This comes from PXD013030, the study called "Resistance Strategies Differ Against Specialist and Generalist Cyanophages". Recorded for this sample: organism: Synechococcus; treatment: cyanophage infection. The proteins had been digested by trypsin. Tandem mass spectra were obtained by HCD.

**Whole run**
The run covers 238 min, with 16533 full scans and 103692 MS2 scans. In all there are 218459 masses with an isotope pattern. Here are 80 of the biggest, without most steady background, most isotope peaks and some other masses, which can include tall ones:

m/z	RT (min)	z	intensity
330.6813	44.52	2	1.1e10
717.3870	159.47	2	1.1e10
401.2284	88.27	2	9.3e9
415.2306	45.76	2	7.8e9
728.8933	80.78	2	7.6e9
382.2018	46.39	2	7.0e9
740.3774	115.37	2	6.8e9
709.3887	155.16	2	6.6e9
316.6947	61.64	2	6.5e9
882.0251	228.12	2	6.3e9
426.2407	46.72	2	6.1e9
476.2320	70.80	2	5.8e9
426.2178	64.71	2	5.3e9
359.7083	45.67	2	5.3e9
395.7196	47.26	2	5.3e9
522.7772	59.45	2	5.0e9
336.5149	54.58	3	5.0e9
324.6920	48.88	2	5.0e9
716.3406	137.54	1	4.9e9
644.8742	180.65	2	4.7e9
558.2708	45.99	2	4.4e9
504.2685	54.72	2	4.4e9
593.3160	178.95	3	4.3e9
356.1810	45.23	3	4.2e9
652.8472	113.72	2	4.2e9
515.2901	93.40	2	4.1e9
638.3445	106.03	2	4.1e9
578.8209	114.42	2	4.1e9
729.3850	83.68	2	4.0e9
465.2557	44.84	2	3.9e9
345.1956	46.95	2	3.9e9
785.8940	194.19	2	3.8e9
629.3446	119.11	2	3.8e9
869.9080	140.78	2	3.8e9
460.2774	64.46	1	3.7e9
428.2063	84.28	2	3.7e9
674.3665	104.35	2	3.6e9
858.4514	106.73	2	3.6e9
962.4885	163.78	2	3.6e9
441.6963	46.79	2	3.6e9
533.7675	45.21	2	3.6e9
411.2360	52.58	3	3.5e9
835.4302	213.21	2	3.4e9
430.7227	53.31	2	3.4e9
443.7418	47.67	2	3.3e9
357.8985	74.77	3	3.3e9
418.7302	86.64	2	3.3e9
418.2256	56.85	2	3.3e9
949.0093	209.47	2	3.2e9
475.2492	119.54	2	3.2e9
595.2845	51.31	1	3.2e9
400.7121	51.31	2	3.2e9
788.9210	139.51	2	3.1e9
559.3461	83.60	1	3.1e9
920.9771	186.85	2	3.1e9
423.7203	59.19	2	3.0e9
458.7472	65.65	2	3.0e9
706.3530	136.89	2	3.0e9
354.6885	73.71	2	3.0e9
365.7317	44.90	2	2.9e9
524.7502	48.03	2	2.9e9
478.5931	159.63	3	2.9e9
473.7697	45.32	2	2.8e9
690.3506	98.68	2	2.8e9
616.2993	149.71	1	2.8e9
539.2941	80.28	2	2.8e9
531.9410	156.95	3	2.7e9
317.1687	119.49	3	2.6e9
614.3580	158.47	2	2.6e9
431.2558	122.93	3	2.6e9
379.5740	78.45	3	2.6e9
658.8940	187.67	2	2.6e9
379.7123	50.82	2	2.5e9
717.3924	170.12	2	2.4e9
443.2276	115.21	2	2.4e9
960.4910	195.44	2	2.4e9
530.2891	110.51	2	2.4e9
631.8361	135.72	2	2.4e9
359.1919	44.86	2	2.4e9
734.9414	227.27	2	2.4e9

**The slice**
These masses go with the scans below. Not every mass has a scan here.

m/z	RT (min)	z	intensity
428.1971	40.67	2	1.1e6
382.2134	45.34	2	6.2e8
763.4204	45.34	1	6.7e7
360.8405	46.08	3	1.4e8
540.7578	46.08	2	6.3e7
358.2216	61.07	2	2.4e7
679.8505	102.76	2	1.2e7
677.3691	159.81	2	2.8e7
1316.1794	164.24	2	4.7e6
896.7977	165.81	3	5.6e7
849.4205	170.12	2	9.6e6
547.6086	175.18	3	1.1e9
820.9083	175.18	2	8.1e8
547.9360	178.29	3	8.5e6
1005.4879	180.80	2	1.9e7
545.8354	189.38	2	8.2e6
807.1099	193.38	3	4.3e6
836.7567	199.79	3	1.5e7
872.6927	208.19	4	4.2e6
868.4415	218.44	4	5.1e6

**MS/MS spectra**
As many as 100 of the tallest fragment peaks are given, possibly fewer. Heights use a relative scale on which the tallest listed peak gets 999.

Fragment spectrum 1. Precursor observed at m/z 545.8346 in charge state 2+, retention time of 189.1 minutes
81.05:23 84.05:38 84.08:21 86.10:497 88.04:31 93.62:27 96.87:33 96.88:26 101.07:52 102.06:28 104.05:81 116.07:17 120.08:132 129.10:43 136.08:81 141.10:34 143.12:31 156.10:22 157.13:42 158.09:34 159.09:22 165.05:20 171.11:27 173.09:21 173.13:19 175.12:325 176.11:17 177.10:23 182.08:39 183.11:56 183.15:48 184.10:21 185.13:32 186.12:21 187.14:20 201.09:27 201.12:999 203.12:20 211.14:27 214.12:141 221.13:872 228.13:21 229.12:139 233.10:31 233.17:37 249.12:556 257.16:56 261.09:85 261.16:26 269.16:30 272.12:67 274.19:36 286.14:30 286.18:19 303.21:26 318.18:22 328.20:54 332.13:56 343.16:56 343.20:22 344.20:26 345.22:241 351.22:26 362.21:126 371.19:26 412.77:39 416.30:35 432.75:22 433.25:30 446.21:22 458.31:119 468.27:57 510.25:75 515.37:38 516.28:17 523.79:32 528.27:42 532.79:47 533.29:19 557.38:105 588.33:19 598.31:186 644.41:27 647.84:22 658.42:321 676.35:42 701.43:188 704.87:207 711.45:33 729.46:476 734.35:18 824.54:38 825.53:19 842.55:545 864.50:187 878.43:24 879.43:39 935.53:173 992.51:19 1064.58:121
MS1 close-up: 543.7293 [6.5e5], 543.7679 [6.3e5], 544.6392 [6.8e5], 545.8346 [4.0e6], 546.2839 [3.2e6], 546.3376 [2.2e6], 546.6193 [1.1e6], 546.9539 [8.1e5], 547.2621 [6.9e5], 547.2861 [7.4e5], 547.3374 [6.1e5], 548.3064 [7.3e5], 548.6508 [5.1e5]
Plausible peptides:
1. TFLATVLAVR (secure)
Marked peaks: 175.12 y1, 274.19 y2, 345.22 y3, 458.31 y4, 557.38 y5, 658.42 y6, 729.46 y7, 842.55 y8, 249.12 b2, 362.21 b3, 433.25 b4, 158.09 y1-NH3, 257.16 y2-NH3, 328.20 y3-NH3, 711.45 y7-H2O, 824.54 y8-H2O, 825.53 y8-NH3, 412.77 y8-H2O++, 344.20 b3-H2O, 516.28 b5-H2O, 221.13 a2, 143.12 internal AV-CO, 157.13 internal LA-CO, 171.11 internal AV, 173.09 internal AT, 173.13 internal TV-CO, 183.11 internal TV-H2O, 185.13 internal LA, 201.12 internal TV, 233.17 internal FL-CO, 261.16 internal FL, 286.18 internal LAT, 86.10 immonium L/I, 120.08 immonium F
Likely also present: DLGGVMEAYGEVLKR, charge 3, m/z 546.28; its peaks: 229.12 b2, 286.14 b3, 303.21 y2, 343.16 b4, 416.30 y3, 644.41 y5, 701.43 y6, 864.50 y7, 935.53 y8, 1064.58 y9

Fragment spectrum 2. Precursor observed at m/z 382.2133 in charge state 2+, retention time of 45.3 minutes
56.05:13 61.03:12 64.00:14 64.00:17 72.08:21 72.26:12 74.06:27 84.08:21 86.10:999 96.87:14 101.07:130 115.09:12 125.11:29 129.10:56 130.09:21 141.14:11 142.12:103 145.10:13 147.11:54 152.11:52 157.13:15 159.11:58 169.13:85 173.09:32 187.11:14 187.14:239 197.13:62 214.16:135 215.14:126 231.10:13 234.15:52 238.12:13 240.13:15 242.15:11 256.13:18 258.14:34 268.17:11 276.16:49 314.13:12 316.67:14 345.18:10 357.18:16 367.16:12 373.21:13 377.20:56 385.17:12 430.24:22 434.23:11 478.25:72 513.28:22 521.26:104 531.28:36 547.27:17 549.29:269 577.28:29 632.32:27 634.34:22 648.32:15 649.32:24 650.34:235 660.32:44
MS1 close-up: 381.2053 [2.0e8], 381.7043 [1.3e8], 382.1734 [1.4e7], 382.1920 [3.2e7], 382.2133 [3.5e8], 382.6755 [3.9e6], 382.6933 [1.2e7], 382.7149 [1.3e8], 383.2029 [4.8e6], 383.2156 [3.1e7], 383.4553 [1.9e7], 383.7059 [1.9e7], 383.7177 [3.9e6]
Plausible peptides:
1. LTATTEK (secure)
Marked peaks: 147.11 y1, 276.16 y2, 377.20 y3, 478.25 y4, 549.29 y5, 650.34 y6, 215.14 b2, 129.10 y1-H2O, 130.09 y1-NH3, 258.14 y2-H2O, 531.28 y5-H2O, 632.32 y6-H2O, 316.67 y6-H2O++, 197.13 b2-H2O, 268.17 b3-H2O, 187.14 a2, 373.21 precursor-H2O++, 145.10 internal TA-CO, 173.09 internal TA, 231.10 internal TE, 74.06 immonium T, 84.08 immonium K-NH3, 86.10 immonium L/I

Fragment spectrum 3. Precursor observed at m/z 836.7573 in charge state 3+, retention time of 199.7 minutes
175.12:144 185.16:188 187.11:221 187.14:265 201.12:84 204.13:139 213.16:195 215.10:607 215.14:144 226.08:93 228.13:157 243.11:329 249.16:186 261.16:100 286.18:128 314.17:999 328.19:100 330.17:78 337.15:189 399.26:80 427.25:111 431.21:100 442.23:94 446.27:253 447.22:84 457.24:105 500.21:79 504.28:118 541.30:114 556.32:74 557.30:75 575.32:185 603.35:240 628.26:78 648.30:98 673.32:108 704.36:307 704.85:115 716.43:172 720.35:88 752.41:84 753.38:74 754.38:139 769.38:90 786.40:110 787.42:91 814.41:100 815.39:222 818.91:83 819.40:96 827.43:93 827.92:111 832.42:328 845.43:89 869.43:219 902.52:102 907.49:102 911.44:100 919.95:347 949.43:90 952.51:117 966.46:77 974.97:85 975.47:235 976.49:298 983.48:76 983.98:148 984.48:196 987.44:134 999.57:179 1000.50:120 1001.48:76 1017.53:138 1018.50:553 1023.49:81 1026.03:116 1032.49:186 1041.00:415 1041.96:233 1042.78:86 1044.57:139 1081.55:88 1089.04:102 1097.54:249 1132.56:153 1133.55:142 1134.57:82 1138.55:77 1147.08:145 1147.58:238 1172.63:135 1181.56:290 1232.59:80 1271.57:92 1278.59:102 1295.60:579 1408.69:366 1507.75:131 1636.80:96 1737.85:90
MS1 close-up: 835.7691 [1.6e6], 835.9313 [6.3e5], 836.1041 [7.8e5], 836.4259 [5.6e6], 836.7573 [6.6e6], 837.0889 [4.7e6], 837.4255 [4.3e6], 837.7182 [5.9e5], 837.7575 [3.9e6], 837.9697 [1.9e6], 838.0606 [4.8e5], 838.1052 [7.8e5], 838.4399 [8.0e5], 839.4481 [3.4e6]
Plausible peptides:
1. TLN(deam)QVYVDKTNVDDWLVESIR (probable)
Marked peaks: 175.12 y1, 504.28 y4, 603.35 y5, 716.43 y6, 1017.53 y8, 1132.56 y9, 845.43 y14++, 976.49 y16++, 1026.03 y17++, 1147.58 y19++, 215.14 b2, 330.17 b3, 720.35 b6, 1000.50 y8-NH3, 1081.55 y18-NH3++, 187.14 a2

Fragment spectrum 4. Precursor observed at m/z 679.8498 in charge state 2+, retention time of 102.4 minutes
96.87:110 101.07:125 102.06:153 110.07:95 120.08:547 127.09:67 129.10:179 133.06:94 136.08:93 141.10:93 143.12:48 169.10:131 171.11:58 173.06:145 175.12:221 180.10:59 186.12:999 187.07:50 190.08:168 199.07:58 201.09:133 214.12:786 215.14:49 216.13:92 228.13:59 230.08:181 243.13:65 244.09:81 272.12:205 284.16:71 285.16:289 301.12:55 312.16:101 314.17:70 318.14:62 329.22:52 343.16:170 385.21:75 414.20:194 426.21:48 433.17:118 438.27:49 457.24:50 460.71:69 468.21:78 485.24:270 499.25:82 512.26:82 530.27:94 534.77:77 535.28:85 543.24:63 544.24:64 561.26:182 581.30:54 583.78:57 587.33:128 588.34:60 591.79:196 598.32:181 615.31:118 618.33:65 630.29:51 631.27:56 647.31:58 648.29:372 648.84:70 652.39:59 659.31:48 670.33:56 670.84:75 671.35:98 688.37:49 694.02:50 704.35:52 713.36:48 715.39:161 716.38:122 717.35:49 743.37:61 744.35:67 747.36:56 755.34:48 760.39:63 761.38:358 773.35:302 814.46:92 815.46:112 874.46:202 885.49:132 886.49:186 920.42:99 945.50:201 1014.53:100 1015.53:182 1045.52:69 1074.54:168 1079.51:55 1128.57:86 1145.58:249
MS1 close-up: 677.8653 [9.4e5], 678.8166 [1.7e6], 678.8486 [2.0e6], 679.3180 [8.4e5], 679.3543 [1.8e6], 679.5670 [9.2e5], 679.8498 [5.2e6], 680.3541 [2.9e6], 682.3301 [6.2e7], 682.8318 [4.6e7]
Plausible peptides:
1. NVAEAIISKN(deam)QGN (probable)
Marked peaks: 133.06 y1, 190.08 y2, 318.14 y3, 433.17 y4, 561.26 y5, 648.29 y6, 761.38 y7, 874.46 y8, 945.50 y9, 1074.54 y10, 1145.58 y11, 214.12 b2, 285.16 b3, 414.20 b4, 485.24 b5, 598.32 b6, 173.06 y2-NH3, 301.12 y3-NH3, 544.24 y5-NH3, 631.27 y6-NH3, 743.37 y7-H2O, 744.35 y7-NH3, 468.21 b5-NH3, 581.30 b6-NH3, 186.12 a2, 457.24 a5, 670.84 precursor-H2O++, 143.12 internal VA-CO, 171.11 internal VA, 201.09 internal AE, 216.13 internal SK, 244.09 internal N(deam)Q, 272.12 internal AEA, 314.17 internal EAI, 329.22 internal ISK, 385.21 internal AEAI, 101.07 immonium Q, 102.06 immonium E, 671.35 precursor-H2O++ iso1

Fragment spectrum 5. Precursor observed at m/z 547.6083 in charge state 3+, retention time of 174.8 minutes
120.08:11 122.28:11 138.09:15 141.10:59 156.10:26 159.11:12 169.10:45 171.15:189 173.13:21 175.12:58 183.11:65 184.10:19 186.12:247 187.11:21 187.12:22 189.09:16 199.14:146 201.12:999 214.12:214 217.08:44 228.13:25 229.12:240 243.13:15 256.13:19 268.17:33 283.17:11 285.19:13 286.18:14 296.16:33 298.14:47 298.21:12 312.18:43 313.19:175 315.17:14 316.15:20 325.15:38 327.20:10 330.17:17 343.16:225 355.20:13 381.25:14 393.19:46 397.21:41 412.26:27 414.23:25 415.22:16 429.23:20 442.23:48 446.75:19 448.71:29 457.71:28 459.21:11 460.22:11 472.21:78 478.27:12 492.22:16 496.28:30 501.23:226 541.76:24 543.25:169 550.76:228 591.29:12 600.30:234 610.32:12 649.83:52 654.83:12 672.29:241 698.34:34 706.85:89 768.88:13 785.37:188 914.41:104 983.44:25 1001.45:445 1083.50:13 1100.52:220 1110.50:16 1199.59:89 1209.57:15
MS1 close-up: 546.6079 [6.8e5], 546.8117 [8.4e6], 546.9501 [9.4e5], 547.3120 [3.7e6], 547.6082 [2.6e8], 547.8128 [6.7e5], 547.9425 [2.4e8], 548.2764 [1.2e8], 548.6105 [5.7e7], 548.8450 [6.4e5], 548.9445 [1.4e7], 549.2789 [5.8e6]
Plausible peptides:
1. DLNVVVSELEAC(cam)HR (secure)
Marked peaks: 175.12 y1, 312.18 y2, 472.21 y3, 543.25 y4, 672.29 y5, 785.37 y6, 393.19 y6++, 914.41 y7, 457.71 y7++, 1001.45 y8, 501.23 y8++, 1100.52 y9, 550.76 y9++, 1199.59 y10, 600.30 y10++, 649.83 y11++, 706.85 y12++, 229.12 b2, 343.16 b3, 442.23 b4, 448.71 y7-H2O++, 983.44 y8-H2O, 492.22 y8-H2O++, 541.76 y9-H2O++, 591.29 y10-H2O++, 698.34 y12-NH3++, 325.15 b3-H2O, 201.12 a2, 315.17 a3, 414.23 a4, 159.11 internal VS-CO, 169.10 internal VS-H2O, 171.15 internal VV-CO, 186.12 internal NV-CO, 187.11 internal VS, 189.09 internal SE-CO, 199.14 internal VV, 214.12 internal NV, 217.08 internal SE, 228.13 internal LN, 243.13 internal EL, 268.17 internal VVS-H2O, 286.18 internal VVS, 298.14 internal VSE-H2O, 298.21 internal VVV, 313.19 internal NVV, 316.15 internal VSE, 327.20 internal LNV, 330.17 internal SEL, 412.26 internal NVVV, 429.23 internal VSEL, 459.21 internal SELE, 187.12 internal NV-CO iso1

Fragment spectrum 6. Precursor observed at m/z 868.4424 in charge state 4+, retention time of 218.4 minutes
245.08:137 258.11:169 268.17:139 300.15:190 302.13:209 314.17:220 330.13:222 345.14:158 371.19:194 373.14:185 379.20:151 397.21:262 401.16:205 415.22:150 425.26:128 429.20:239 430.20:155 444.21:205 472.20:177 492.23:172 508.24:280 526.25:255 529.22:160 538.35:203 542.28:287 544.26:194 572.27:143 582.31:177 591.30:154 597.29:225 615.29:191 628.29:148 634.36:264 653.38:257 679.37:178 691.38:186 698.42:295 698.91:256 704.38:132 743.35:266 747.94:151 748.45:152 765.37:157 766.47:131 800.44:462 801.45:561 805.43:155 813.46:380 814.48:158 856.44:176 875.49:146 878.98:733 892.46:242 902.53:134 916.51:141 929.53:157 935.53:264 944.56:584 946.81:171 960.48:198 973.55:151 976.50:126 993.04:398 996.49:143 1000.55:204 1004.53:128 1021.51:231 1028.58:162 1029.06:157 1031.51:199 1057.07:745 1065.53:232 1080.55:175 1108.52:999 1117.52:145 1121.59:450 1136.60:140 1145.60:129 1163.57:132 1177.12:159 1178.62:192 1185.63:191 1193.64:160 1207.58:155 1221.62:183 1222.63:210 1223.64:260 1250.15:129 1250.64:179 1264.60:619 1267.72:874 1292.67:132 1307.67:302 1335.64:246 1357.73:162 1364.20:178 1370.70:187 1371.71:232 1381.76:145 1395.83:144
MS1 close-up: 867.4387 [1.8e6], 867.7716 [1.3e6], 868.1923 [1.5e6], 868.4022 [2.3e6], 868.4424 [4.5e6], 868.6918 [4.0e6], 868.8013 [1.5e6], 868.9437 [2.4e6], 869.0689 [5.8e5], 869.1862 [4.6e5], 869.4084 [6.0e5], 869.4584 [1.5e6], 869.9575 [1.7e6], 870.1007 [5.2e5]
Plausible peptides:
1. EAITEAQLDEQEGADIMMVKPGLAYLDIIHR via the M+1 peak (secure)
Marked peaks: 425.26 y3, 538.35 y4, 653.38 y5, 929.53 y7, 1000.55 y8, 1267.72 y11, 634.36 y11++, 1395.83 y12, 747.94 y13++, 813.46 y14++, 878.98 y15++, 935.53 y16++, 993.04 y17++, 1057.07 y19++, 1121.59 y20++, 1185.63 y21++, 1250.15 y22++, 1307.67 y23++, 1364.20 y24++, 314.17 b3, 415.22 b4, 544.26 b5, 615.29 b6, 743.35 b7, 856.44 b8, 748.45 y6-H2O, 1177.12 y21-NH3++, 397.21 b4-H2O, 526.25 b5-H2O, 597.29 b6-H2O, 258.11 internal EGA, 268.17 internal PGL, 300.15 internal ADI, 302.13 internal TEA, 373.14 internal DEQ, 430.20 internal TEAQ

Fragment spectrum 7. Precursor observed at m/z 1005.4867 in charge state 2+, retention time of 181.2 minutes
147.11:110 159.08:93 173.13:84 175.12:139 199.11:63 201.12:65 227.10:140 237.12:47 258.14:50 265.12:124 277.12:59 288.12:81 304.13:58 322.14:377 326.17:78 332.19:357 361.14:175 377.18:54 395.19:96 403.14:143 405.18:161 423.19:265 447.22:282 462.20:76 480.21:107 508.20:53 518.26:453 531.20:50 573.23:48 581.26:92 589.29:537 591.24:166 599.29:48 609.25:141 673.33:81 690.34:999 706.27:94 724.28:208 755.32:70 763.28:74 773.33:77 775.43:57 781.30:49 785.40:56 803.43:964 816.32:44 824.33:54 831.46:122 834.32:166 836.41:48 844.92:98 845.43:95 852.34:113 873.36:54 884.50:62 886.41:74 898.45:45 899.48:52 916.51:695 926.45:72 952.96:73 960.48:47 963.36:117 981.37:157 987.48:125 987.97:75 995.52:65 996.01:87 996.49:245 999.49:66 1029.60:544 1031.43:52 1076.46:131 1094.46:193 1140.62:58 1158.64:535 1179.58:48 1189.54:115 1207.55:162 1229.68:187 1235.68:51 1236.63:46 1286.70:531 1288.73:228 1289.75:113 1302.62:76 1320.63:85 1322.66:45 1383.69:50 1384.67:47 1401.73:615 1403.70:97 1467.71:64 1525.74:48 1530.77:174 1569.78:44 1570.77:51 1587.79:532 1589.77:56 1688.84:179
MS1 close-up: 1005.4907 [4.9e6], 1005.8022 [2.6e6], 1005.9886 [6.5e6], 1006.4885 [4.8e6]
Plausible peptides:
1. TGYTGEDGAELLLTAADGQK (secure)
Marked peaks: 147.11 y1, 332.19 y3, 447.22 y4, 518.26 y5, 589.29 y6, 690.34 y7, 803.43 y8, 916.51 y9, 1029.60 y10, 1158.64 y11, 1229.68 y12, 1286.70 y13, 1401.73 y14, 1530.77 y15, 1587.79 y16, 1688.84 y17, 844.92 y17++, 926.45 y18++, 159.08 b2, 322.14 b3, 423.19 b4, 480.21 b5, 609.25 b6, 724.28 b7, 781.30 b8, 852.34 b9, 1094.46 b11, 1207.55 b12, 1320.63 b13, 258.14 y2-NH3, 899.48 y9-NH3, 1140.62 y11-H2O, 1569.78 y16-H2O, 1570.77 y16-NH3, 836.41 y17-NH3++, 304.13 b3-H2O, 405.18 b4-H2O, 462.20 b5-H2O, 591.24 b6-H2O, 706.27 b7-H2O, 834.32 b9-H2O, 1076.46 b11-H2O, 1189.54 b12-H2O, 1302.62 b13-H2O, 395.19 a4, 581.26 a6, 996.49 precursor-H2O++, 237.12 internal YT-CO, 265.12 internal YT, 288.12 internal TGE, 403.14 internal TGED

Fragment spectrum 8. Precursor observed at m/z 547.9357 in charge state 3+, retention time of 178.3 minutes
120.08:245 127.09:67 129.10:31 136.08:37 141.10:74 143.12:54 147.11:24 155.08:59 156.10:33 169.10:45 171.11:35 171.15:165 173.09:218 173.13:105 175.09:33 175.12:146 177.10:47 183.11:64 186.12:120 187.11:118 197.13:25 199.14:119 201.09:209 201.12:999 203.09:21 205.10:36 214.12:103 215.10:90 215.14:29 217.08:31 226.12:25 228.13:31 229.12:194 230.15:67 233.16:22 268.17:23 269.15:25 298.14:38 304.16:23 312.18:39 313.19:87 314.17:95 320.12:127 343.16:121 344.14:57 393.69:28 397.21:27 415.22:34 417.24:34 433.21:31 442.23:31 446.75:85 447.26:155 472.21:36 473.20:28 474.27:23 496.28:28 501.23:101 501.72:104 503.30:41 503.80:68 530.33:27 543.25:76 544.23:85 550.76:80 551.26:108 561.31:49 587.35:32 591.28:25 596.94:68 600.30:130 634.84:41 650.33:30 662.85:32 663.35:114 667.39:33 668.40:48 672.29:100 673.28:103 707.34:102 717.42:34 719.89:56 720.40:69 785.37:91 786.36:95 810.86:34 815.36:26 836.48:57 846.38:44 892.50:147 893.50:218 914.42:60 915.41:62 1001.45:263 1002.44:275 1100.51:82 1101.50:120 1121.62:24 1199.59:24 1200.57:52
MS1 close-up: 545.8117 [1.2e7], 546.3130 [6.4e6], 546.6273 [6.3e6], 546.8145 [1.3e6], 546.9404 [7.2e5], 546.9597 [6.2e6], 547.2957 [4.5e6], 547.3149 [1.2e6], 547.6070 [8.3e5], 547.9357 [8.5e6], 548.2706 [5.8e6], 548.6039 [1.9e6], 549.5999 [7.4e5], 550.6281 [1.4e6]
Against scan 5, the neutral mass is about 0.98 Da heavier. The peaks in common include that scan's y6, y7, y8, y8++, y9, y9++, y10 and y10++. Moved by the same mass, divided by the ion's charge: scan 5's b3 to 344.14, y12++ to 707.34.
Plausible peptides:
1. DLN(deam)VVVSELEAC(cam)HR (favoured)
Marked peaks: 175.12 y1, 312.18 y2, 472.21 y3, 543.25 y4, 672.29 y5, 785.37 y6, 914.42 y7, 1001.45 y8, 501.23 y8++, 1100.51 y9, 550.76 y9++, 1199.59 y10, 600.30 y10++, 707.34 y12++, 229.12 b2, 344.14 b3, 201.12 a2, 314.17 internal N(deam)VV, 415.22 internal VVSE, 501.72 y8++ iso1

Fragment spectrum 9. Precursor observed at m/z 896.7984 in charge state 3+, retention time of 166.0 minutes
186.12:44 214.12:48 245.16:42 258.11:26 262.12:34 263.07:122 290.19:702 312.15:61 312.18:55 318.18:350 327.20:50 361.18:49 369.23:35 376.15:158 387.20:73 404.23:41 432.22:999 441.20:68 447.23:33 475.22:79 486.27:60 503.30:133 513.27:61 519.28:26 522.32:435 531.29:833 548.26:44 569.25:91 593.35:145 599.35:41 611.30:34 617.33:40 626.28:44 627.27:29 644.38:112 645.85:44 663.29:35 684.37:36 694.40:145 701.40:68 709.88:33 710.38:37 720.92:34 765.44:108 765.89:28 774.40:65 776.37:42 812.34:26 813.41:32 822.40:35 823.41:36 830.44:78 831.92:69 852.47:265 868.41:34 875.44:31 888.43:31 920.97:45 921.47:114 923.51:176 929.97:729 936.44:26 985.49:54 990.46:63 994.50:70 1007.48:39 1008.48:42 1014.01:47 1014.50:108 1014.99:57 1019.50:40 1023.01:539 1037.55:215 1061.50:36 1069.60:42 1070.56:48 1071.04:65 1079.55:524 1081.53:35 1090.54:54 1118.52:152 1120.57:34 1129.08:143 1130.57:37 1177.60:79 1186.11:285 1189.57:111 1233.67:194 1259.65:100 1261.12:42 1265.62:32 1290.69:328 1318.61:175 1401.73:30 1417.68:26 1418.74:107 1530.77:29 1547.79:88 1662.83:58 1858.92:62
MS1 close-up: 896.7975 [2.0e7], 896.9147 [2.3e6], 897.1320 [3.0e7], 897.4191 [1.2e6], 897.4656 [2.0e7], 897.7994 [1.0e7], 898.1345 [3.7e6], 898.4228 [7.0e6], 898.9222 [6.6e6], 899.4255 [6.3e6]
Plausible peptides:
1. (cam)-IFNVLGEPVDEQGPVNASATAPIHR (favoured)
Marked peaks: 312.18 y2, 522.32 y4, 593.35 y5, 694.40 y6, 765.44 y7, 852.47 y8, 923.51 y9, 1037.55 y10, 519.28 y10++, 1233.67 y12, 617.33 y12++, 1290.69 y13, 645.85 y13++, 1418.74 y14, 709.88 y14++, 1547.79 y15, 774.40 y15++, 1662.83 y16, 831.92 y16++, 929.97 y18++, 994.50 y19++, 1023.01 y20++, 1079.55 y21++, 1129.08 y22++, 1186.11 y23++, 1259.65 y24++, 318.18 b2, 432.22 b3, 531.29 b4, 644.38 b5, 701.40 b6, 830.44 b7, 1401.73 y14-NH3, 1530.77 y15-NH3, 765.89 y15-NH3++, 823.41 y16-NH3++, 920.97 y18-H2O++, 921.47 y18-NH3++, 985.49 y19-H2O++, 1014.01 y20-H2O++, 1014.50 y20-NH3++, 1071.04 y21-NH3++, 1120.57 y22-NH3++, 1177.60 y23-NH3++, 684.37 b6-NH3, 290.19 a2, 404.23 a3, 503.30 a4, 186.12 internal NV-CO, 214.12 internal NV, 258.11 internal EQ, 262.12 internal FN, 312.15 internal PVD, 327.20 internal NVL, 361.18 internal FNV, 441.20 internal EPVD, 569.25 internal PVDEQ, 626.28 internal PVDEQG, 710.38 y14++ iso1

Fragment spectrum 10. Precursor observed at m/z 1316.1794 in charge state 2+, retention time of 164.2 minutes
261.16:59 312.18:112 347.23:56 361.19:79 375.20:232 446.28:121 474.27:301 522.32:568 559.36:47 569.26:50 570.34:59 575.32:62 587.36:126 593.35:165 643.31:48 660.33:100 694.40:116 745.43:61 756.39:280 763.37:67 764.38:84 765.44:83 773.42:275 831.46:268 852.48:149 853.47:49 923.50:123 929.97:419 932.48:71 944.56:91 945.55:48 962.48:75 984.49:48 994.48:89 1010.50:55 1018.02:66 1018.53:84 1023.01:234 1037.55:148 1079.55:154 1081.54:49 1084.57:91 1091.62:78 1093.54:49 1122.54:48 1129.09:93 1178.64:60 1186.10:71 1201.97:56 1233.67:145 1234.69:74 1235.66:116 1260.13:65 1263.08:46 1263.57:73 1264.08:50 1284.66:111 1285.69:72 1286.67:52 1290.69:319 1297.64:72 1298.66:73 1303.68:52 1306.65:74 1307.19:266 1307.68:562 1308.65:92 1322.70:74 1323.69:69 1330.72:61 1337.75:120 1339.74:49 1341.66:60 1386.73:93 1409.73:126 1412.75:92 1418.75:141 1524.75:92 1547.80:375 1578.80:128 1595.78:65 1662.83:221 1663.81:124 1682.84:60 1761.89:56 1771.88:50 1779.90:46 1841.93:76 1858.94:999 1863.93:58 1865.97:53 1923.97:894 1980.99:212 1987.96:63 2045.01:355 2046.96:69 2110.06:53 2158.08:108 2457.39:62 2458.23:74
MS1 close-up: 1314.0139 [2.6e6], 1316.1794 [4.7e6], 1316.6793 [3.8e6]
Plausible peptides:
1. IFNVLGEPVDEQGPVNASATAPIHR (secure)
Marked peaks: 312.18 y2, 522.32 y4, 593.35 y5, 694.40 y6, 765.44 y7, 852.48 y8, 923.50 y9, 1037.55 y10, 1233.67 y12, 1290.69 y13, 1418.75 y14, 1547.80 y15, 1662.83 y16, 1761.89 y17, 1858.94 y18, 929.97 y18++, 1987.96 y19, 2045.01 y20, 1023.01 y20++, 2158.08 y21, 1079.55 y21++, 1129.09 y22++, 1186.10 y23++, 261.16 b2, 375.20 b3, 474.27 b4, 587.36 b5, 773.42 b7, 1084.57 b10, 1341.66 b12, 1779.90 b17, 2110.06 b21, 1841.93 y18-NH3, 570.34 b5-NH3, 756.39 b7-NH3, 446.28 a4, 559.36 a5, 1307.19 precursor-H2O++, 1307.68 precursor-NH3++, 361.19 internal FNV, 569.26 internal PVDEQ

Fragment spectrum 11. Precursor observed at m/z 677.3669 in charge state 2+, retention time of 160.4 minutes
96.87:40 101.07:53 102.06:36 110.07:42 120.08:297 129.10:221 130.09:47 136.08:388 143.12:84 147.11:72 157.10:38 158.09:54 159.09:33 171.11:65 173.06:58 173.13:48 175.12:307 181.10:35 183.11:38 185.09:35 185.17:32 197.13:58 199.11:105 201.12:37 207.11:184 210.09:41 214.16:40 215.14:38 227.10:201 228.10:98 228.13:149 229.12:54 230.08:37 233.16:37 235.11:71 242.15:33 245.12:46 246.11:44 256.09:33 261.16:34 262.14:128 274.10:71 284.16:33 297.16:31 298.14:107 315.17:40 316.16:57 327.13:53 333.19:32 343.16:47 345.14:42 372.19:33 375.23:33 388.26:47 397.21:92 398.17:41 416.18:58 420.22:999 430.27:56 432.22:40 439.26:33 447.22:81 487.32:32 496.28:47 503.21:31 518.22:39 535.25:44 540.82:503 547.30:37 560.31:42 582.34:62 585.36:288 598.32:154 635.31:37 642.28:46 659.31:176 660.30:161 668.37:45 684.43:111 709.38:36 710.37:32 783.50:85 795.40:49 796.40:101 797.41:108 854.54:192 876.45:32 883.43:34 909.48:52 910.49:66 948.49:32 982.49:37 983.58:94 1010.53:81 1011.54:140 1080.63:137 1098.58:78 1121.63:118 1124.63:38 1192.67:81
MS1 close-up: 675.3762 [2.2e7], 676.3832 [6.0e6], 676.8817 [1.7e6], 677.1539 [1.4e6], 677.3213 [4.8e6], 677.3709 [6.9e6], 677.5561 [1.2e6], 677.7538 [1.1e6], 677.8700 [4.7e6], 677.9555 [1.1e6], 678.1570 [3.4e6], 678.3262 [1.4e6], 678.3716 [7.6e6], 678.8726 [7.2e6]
Plausible peptides:
1. DGTPEAVVPLLDK (secure)
Marked peaks: 147.11 y1, 262.14 y2, 375.23 y3, 585.36 y5, 684.43 y6, 783.50 y7, 854.54 y8, 983.58 y9, 1080.63 y10, 540.82 y10++, 173.06 b2, 274.10 b3, 129.10 y1-H2O, 130.09 y1-NH3, 582.34 y11-H2O++, 256.09 b3-H2O, 246.11 a3, 298.14 internal PEA, 397.21 internal PEAV, 439.26 internal PLLD, 496.28 internal PEAVV, 102.06 immonium E

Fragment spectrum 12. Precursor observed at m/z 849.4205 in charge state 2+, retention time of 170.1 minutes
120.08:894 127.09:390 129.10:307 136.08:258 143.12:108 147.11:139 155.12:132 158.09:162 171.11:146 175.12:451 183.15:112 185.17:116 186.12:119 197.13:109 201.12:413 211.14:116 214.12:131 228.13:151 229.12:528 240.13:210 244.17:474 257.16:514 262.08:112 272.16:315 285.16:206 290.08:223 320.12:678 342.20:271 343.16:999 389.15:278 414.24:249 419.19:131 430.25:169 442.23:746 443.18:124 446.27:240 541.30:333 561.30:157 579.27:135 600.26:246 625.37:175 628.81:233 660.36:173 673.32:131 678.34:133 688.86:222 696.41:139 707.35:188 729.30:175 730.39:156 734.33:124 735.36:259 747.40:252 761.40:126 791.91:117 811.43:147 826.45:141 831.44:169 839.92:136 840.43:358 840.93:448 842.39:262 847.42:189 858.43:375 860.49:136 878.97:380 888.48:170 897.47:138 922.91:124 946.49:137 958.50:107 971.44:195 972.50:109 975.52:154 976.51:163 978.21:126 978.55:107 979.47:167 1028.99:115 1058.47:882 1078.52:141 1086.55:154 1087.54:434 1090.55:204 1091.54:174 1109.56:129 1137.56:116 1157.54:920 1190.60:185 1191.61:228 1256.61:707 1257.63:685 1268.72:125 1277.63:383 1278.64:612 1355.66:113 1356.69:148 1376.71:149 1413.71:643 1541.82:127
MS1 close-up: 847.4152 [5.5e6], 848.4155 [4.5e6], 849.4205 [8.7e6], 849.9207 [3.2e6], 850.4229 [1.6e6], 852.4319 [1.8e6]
Compared with scan 5, the neutral mass is about 57.02 Da heavier. Shared peaks include that scan's b2, b3, b4 and y1. Moved by the same mass: that scan's y4 to 600.26, y6 to 842.39, y7 to 971.44, y8 to 1058.47, y9 to 1157.54.
Plausible peptides:
1. DLNVVVSELEAC(cam)H(cam)R (favoured)
Marked peaks: 175.12 y1, 600.26 y4, 842.39 y6, 971.44 y7, 1058.47 y8, 1157.54 y9, 579.27 y9++, 1256.61 y10, 628.81 y10++, 1355.66 y11, 678.34 y11++, 735.36 y12++, 791.91 y13++, 229.12 b2, 343.16 b3, 442.23 b4, 541.30 b5, 158.09 y1-NH3, 201.12 a2, 414.24 a4

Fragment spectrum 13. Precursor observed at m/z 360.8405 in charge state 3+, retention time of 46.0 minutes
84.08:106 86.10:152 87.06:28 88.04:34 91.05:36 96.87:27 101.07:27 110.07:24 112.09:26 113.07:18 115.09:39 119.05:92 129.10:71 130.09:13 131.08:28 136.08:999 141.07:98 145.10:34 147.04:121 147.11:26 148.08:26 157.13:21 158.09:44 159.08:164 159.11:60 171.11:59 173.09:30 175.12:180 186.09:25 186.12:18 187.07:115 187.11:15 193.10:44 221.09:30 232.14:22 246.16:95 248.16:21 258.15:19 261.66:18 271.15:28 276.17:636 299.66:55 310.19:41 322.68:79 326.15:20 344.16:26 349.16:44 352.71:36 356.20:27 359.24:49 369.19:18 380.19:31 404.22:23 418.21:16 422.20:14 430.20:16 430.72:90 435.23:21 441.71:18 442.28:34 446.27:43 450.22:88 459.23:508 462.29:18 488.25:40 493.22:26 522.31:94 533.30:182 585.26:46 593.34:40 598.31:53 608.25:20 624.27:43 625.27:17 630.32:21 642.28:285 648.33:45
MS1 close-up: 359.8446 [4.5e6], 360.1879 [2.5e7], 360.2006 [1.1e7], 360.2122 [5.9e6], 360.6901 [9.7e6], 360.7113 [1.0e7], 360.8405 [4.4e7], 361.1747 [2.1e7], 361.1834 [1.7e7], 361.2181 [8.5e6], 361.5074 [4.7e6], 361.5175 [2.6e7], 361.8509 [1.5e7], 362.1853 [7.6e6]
Plausible peptides:
1. YGTDRPDTR (secure)
Marked peaks: 175.12 y1, 276.17 y2, 488.25 y4, 322.68 y5++, 380.19 y6++, 430.72 y7++, 459.23 y8++, 221.09 b2, 158.09 y1-NH3, 422.20 y7-NH3++, 450.22 y8-H2O++, 193.10 a2, 131.08 internal GT-CO, 141.07 internal GT-H2O, 159.08 internal GT, 369.19 internal DRP, 430.20 internal GTDR, 88.04 immonium D, 112.09 immonium R-NH3, 136.08 immonium Y

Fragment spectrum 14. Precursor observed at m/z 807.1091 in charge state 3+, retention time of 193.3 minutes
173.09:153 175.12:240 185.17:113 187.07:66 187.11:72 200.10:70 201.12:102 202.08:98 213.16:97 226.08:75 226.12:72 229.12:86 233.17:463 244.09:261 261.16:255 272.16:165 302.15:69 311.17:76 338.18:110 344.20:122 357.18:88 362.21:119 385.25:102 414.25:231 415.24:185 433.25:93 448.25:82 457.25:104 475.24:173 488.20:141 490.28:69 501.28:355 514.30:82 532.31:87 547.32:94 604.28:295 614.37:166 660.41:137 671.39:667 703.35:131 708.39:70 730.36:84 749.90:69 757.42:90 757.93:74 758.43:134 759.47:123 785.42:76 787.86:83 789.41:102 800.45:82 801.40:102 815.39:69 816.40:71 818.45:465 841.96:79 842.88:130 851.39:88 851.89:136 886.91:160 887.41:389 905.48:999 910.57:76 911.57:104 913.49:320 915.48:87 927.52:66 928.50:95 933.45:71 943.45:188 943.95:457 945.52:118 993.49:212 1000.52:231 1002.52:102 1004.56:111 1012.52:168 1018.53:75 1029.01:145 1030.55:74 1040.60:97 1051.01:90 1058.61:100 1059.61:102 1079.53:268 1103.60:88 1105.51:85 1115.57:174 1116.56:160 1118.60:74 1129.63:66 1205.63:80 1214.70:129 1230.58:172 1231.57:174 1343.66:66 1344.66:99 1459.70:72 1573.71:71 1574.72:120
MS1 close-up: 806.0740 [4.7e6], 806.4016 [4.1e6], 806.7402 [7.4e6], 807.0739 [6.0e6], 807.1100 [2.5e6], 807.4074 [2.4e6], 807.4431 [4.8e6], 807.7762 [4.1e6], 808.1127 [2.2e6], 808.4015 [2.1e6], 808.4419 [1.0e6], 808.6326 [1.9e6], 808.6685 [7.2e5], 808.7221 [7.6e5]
Plausible peptides:
1. ENLPGVHVVLGVSNVSFGLSPAAR (secure)
Marked peaks: 175.12 y1, 414.25 y4, 501.28 y5, 614.37 y6, 671.39 y7, 818.45 y8, 905.48 y9, 1004.56 y10, 1118.60 y11, 1205.63 y12, 244.09 b2, 357.18 b3, 945.52 b9, 1058.61 b10, 1214.70 b12, 708.39 b14++, 226.08 b2-H2O, 730.36 b7-NH3, 1040.60 b10-H2O, 490.28 internal PGVHV, 1059.61 b10 iso1
Likely also present: LFTAVLAQDDLDDSPLVEHYR, charge 3, m/z 806.40; its peaks: 261.16 b2, 338.18 y2, 362.21 b3, 433.25 b4, 475.24 y3, 532.31 b5, 604.28 y4, 913.49 y7, 1000.52 y8, 1230.58 y10, 1343.66 y11, 1573.71 y13

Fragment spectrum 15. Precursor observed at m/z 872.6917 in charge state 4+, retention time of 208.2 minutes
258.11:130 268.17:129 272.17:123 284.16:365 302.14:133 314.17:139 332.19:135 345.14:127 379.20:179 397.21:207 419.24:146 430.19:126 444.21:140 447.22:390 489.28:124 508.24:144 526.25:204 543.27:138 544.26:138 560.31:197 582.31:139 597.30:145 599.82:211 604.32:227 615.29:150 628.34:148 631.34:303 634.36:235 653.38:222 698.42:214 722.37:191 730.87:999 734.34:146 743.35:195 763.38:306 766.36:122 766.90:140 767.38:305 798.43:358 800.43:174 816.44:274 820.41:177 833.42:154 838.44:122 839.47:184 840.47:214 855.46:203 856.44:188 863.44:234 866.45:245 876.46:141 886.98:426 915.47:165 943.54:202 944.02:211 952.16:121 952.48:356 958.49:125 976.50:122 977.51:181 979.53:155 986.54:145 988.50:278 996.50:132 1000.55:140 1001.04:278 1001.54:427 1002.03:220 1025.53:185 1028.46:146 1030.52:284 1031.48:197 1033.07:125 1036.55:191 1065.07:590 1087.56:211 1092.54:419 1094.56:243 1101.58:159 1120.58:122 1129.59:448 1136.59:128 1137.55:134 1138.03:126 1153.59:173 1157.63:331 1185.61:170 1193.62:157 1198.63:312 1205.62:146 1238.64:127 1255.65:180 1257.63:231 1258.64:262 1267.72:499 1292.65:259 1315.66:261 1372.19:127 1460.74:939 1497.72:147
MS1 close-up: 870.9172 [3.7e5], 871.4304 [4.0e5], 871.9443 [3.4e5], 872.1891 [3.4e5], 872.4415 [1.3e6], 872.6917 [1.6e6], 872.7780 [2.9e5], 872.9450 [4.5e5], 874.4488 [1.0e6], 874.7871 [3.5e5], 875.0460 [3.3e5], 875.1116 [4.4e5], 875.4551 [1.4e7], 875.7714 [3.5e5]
Plausible peptides:
1. EAITEAQLDEQEGADIMM(ox)VKPGLAYLDIIHR via the M+2 peak (uncertain)
2. EAITEAQLDEQEGADIM(ox)MVKPGLAYLDIIHR via the M+2 peak (uncertain)
These differ only in where the modification sits.
Marked peaks (top candidate): 653.38 y5, 1000.55 y8, 1267.72 y11, 634.36 y11++, 698.42 y12++, 886.98 y15++, 1001.04 y17++, 1036.55 y18++, 1065.07 y19++, 1129.59 y20++, 1193.62 y21++, 1315.66 y23++, 1372.19 y24++, 314.17 b3, 544.26 b5, 615.29 b6, 856.44 b8, 1033.07 y19-CH4SO++, 1120.58 y20-H2O++, 397.21 b4-H2O, 526.25 b5-H2O, 838.44 b8-H2O, 268.17 internal PGL, 302.14 internal TEA, 430.19 internal TEAQ, 1001.54 y17++ iso1

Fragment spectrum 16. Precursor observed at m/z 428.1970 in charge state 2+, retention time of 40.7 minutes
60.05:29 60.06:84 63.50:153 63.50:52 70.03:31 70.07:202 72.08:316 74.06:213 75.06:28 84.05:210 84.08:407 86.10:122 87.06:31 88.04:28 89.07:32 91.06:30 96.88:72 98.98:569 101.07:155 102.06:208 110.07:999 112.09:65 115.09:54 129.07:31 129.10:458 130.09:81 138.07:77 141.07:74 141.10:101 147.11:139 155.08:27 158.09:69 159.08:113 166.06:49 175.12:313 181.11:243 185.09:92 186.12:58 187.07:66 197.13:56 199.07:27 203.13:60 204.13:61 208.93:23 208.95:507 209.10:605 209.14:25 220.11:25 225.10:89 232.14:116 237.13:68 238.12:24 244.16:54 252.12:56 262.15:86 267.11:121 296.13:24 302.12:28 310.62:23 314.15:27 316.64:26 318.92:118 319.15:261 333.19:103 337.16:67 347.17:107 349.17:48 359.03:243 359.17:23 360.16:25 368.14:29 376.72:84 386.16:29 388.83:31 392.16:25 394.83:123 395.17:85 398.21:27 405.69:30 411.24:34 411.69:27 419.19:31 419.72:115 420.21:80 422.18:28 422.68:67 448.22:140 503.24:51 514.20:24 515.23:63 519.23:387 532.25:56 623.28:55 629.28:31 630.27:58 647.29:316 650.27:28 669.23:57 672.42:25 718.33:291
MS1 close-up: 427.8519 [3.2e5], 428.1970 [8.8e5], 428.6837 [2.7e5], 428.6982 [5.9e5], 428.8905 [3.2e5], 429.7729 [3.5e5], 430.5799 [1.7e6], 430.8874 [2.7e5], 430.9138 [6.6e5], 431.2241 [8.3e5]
Plausible peptides:
1. HAQPSC(cam)R (secure)
Marked peaks: 175.12 y1, 422.18 y3, 519.23 y4, 647.29 y5, 718.33 y6, 209.10 b2, 337.16 b3, 158.09 y1-NH3, 629.28 y5-H2O, 630.27 y5-NH3, 319.15 b3-H2O, 503.24 b5-H2O, 252.12 b5-H2O++, 181.11 a2, 419.19 precursor-H2O++, 60.05 immonium S, 70.07 immonium P, 84.05 immonium Q-NH3, 101.07 immonium Q, 110.07 immonium H, 112.09 immonium R-NH3

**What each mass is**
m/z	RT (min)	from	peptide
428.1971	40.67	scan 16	HAQPSC(cam)R
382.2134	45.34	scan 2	LTATTEK
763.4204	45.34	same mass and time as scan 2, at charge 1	LTATTEK
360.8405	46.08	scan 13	YGTDRPDTR
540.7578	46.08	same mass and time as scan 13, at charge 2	YGTDRPDTR
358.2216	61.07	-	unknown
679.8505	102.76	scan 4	NVAEAIISKN(deam)QGN
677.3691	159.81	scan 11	DGTPEAVVPLLDK
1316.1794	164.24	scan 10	IFNVLGEPVDEQGPVNASATAPIHR
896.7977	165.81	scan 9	(cam)-IFNVLGEPVDEQGPVNASATAPIHR (uncertain)
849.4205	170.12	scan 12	DLNVVVSELEAC(cam)H(cam)R (uncertain)
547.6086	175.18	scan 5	DLNVVVSELEAC(cam)HR
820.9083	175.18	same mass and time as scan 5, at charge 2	DLNVVVSELEAC(cam)HR
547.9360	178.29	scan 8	DLN(deam)VVVSELEAC(cam)HR (uncertain)
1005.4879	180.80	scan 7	TGYTGEDGAELLLTAADGQK
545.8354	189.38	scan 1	TFLATVLAVR
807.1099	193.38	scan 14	ENLPGVHVVLGVSNVSFGLSPAAR
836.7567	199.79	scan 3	TLN(deam)QVYVDKTNVDDWLVESIR
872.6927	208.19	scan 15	EAITEAQLDEQEGADIMM(ox)VKPGLAYLDIIHR via the M+2 peak (site uncertain)
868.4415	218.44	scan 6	EAITEAQLDEQEGADIMMVKPGLAYLDIIHR via the M+1 peak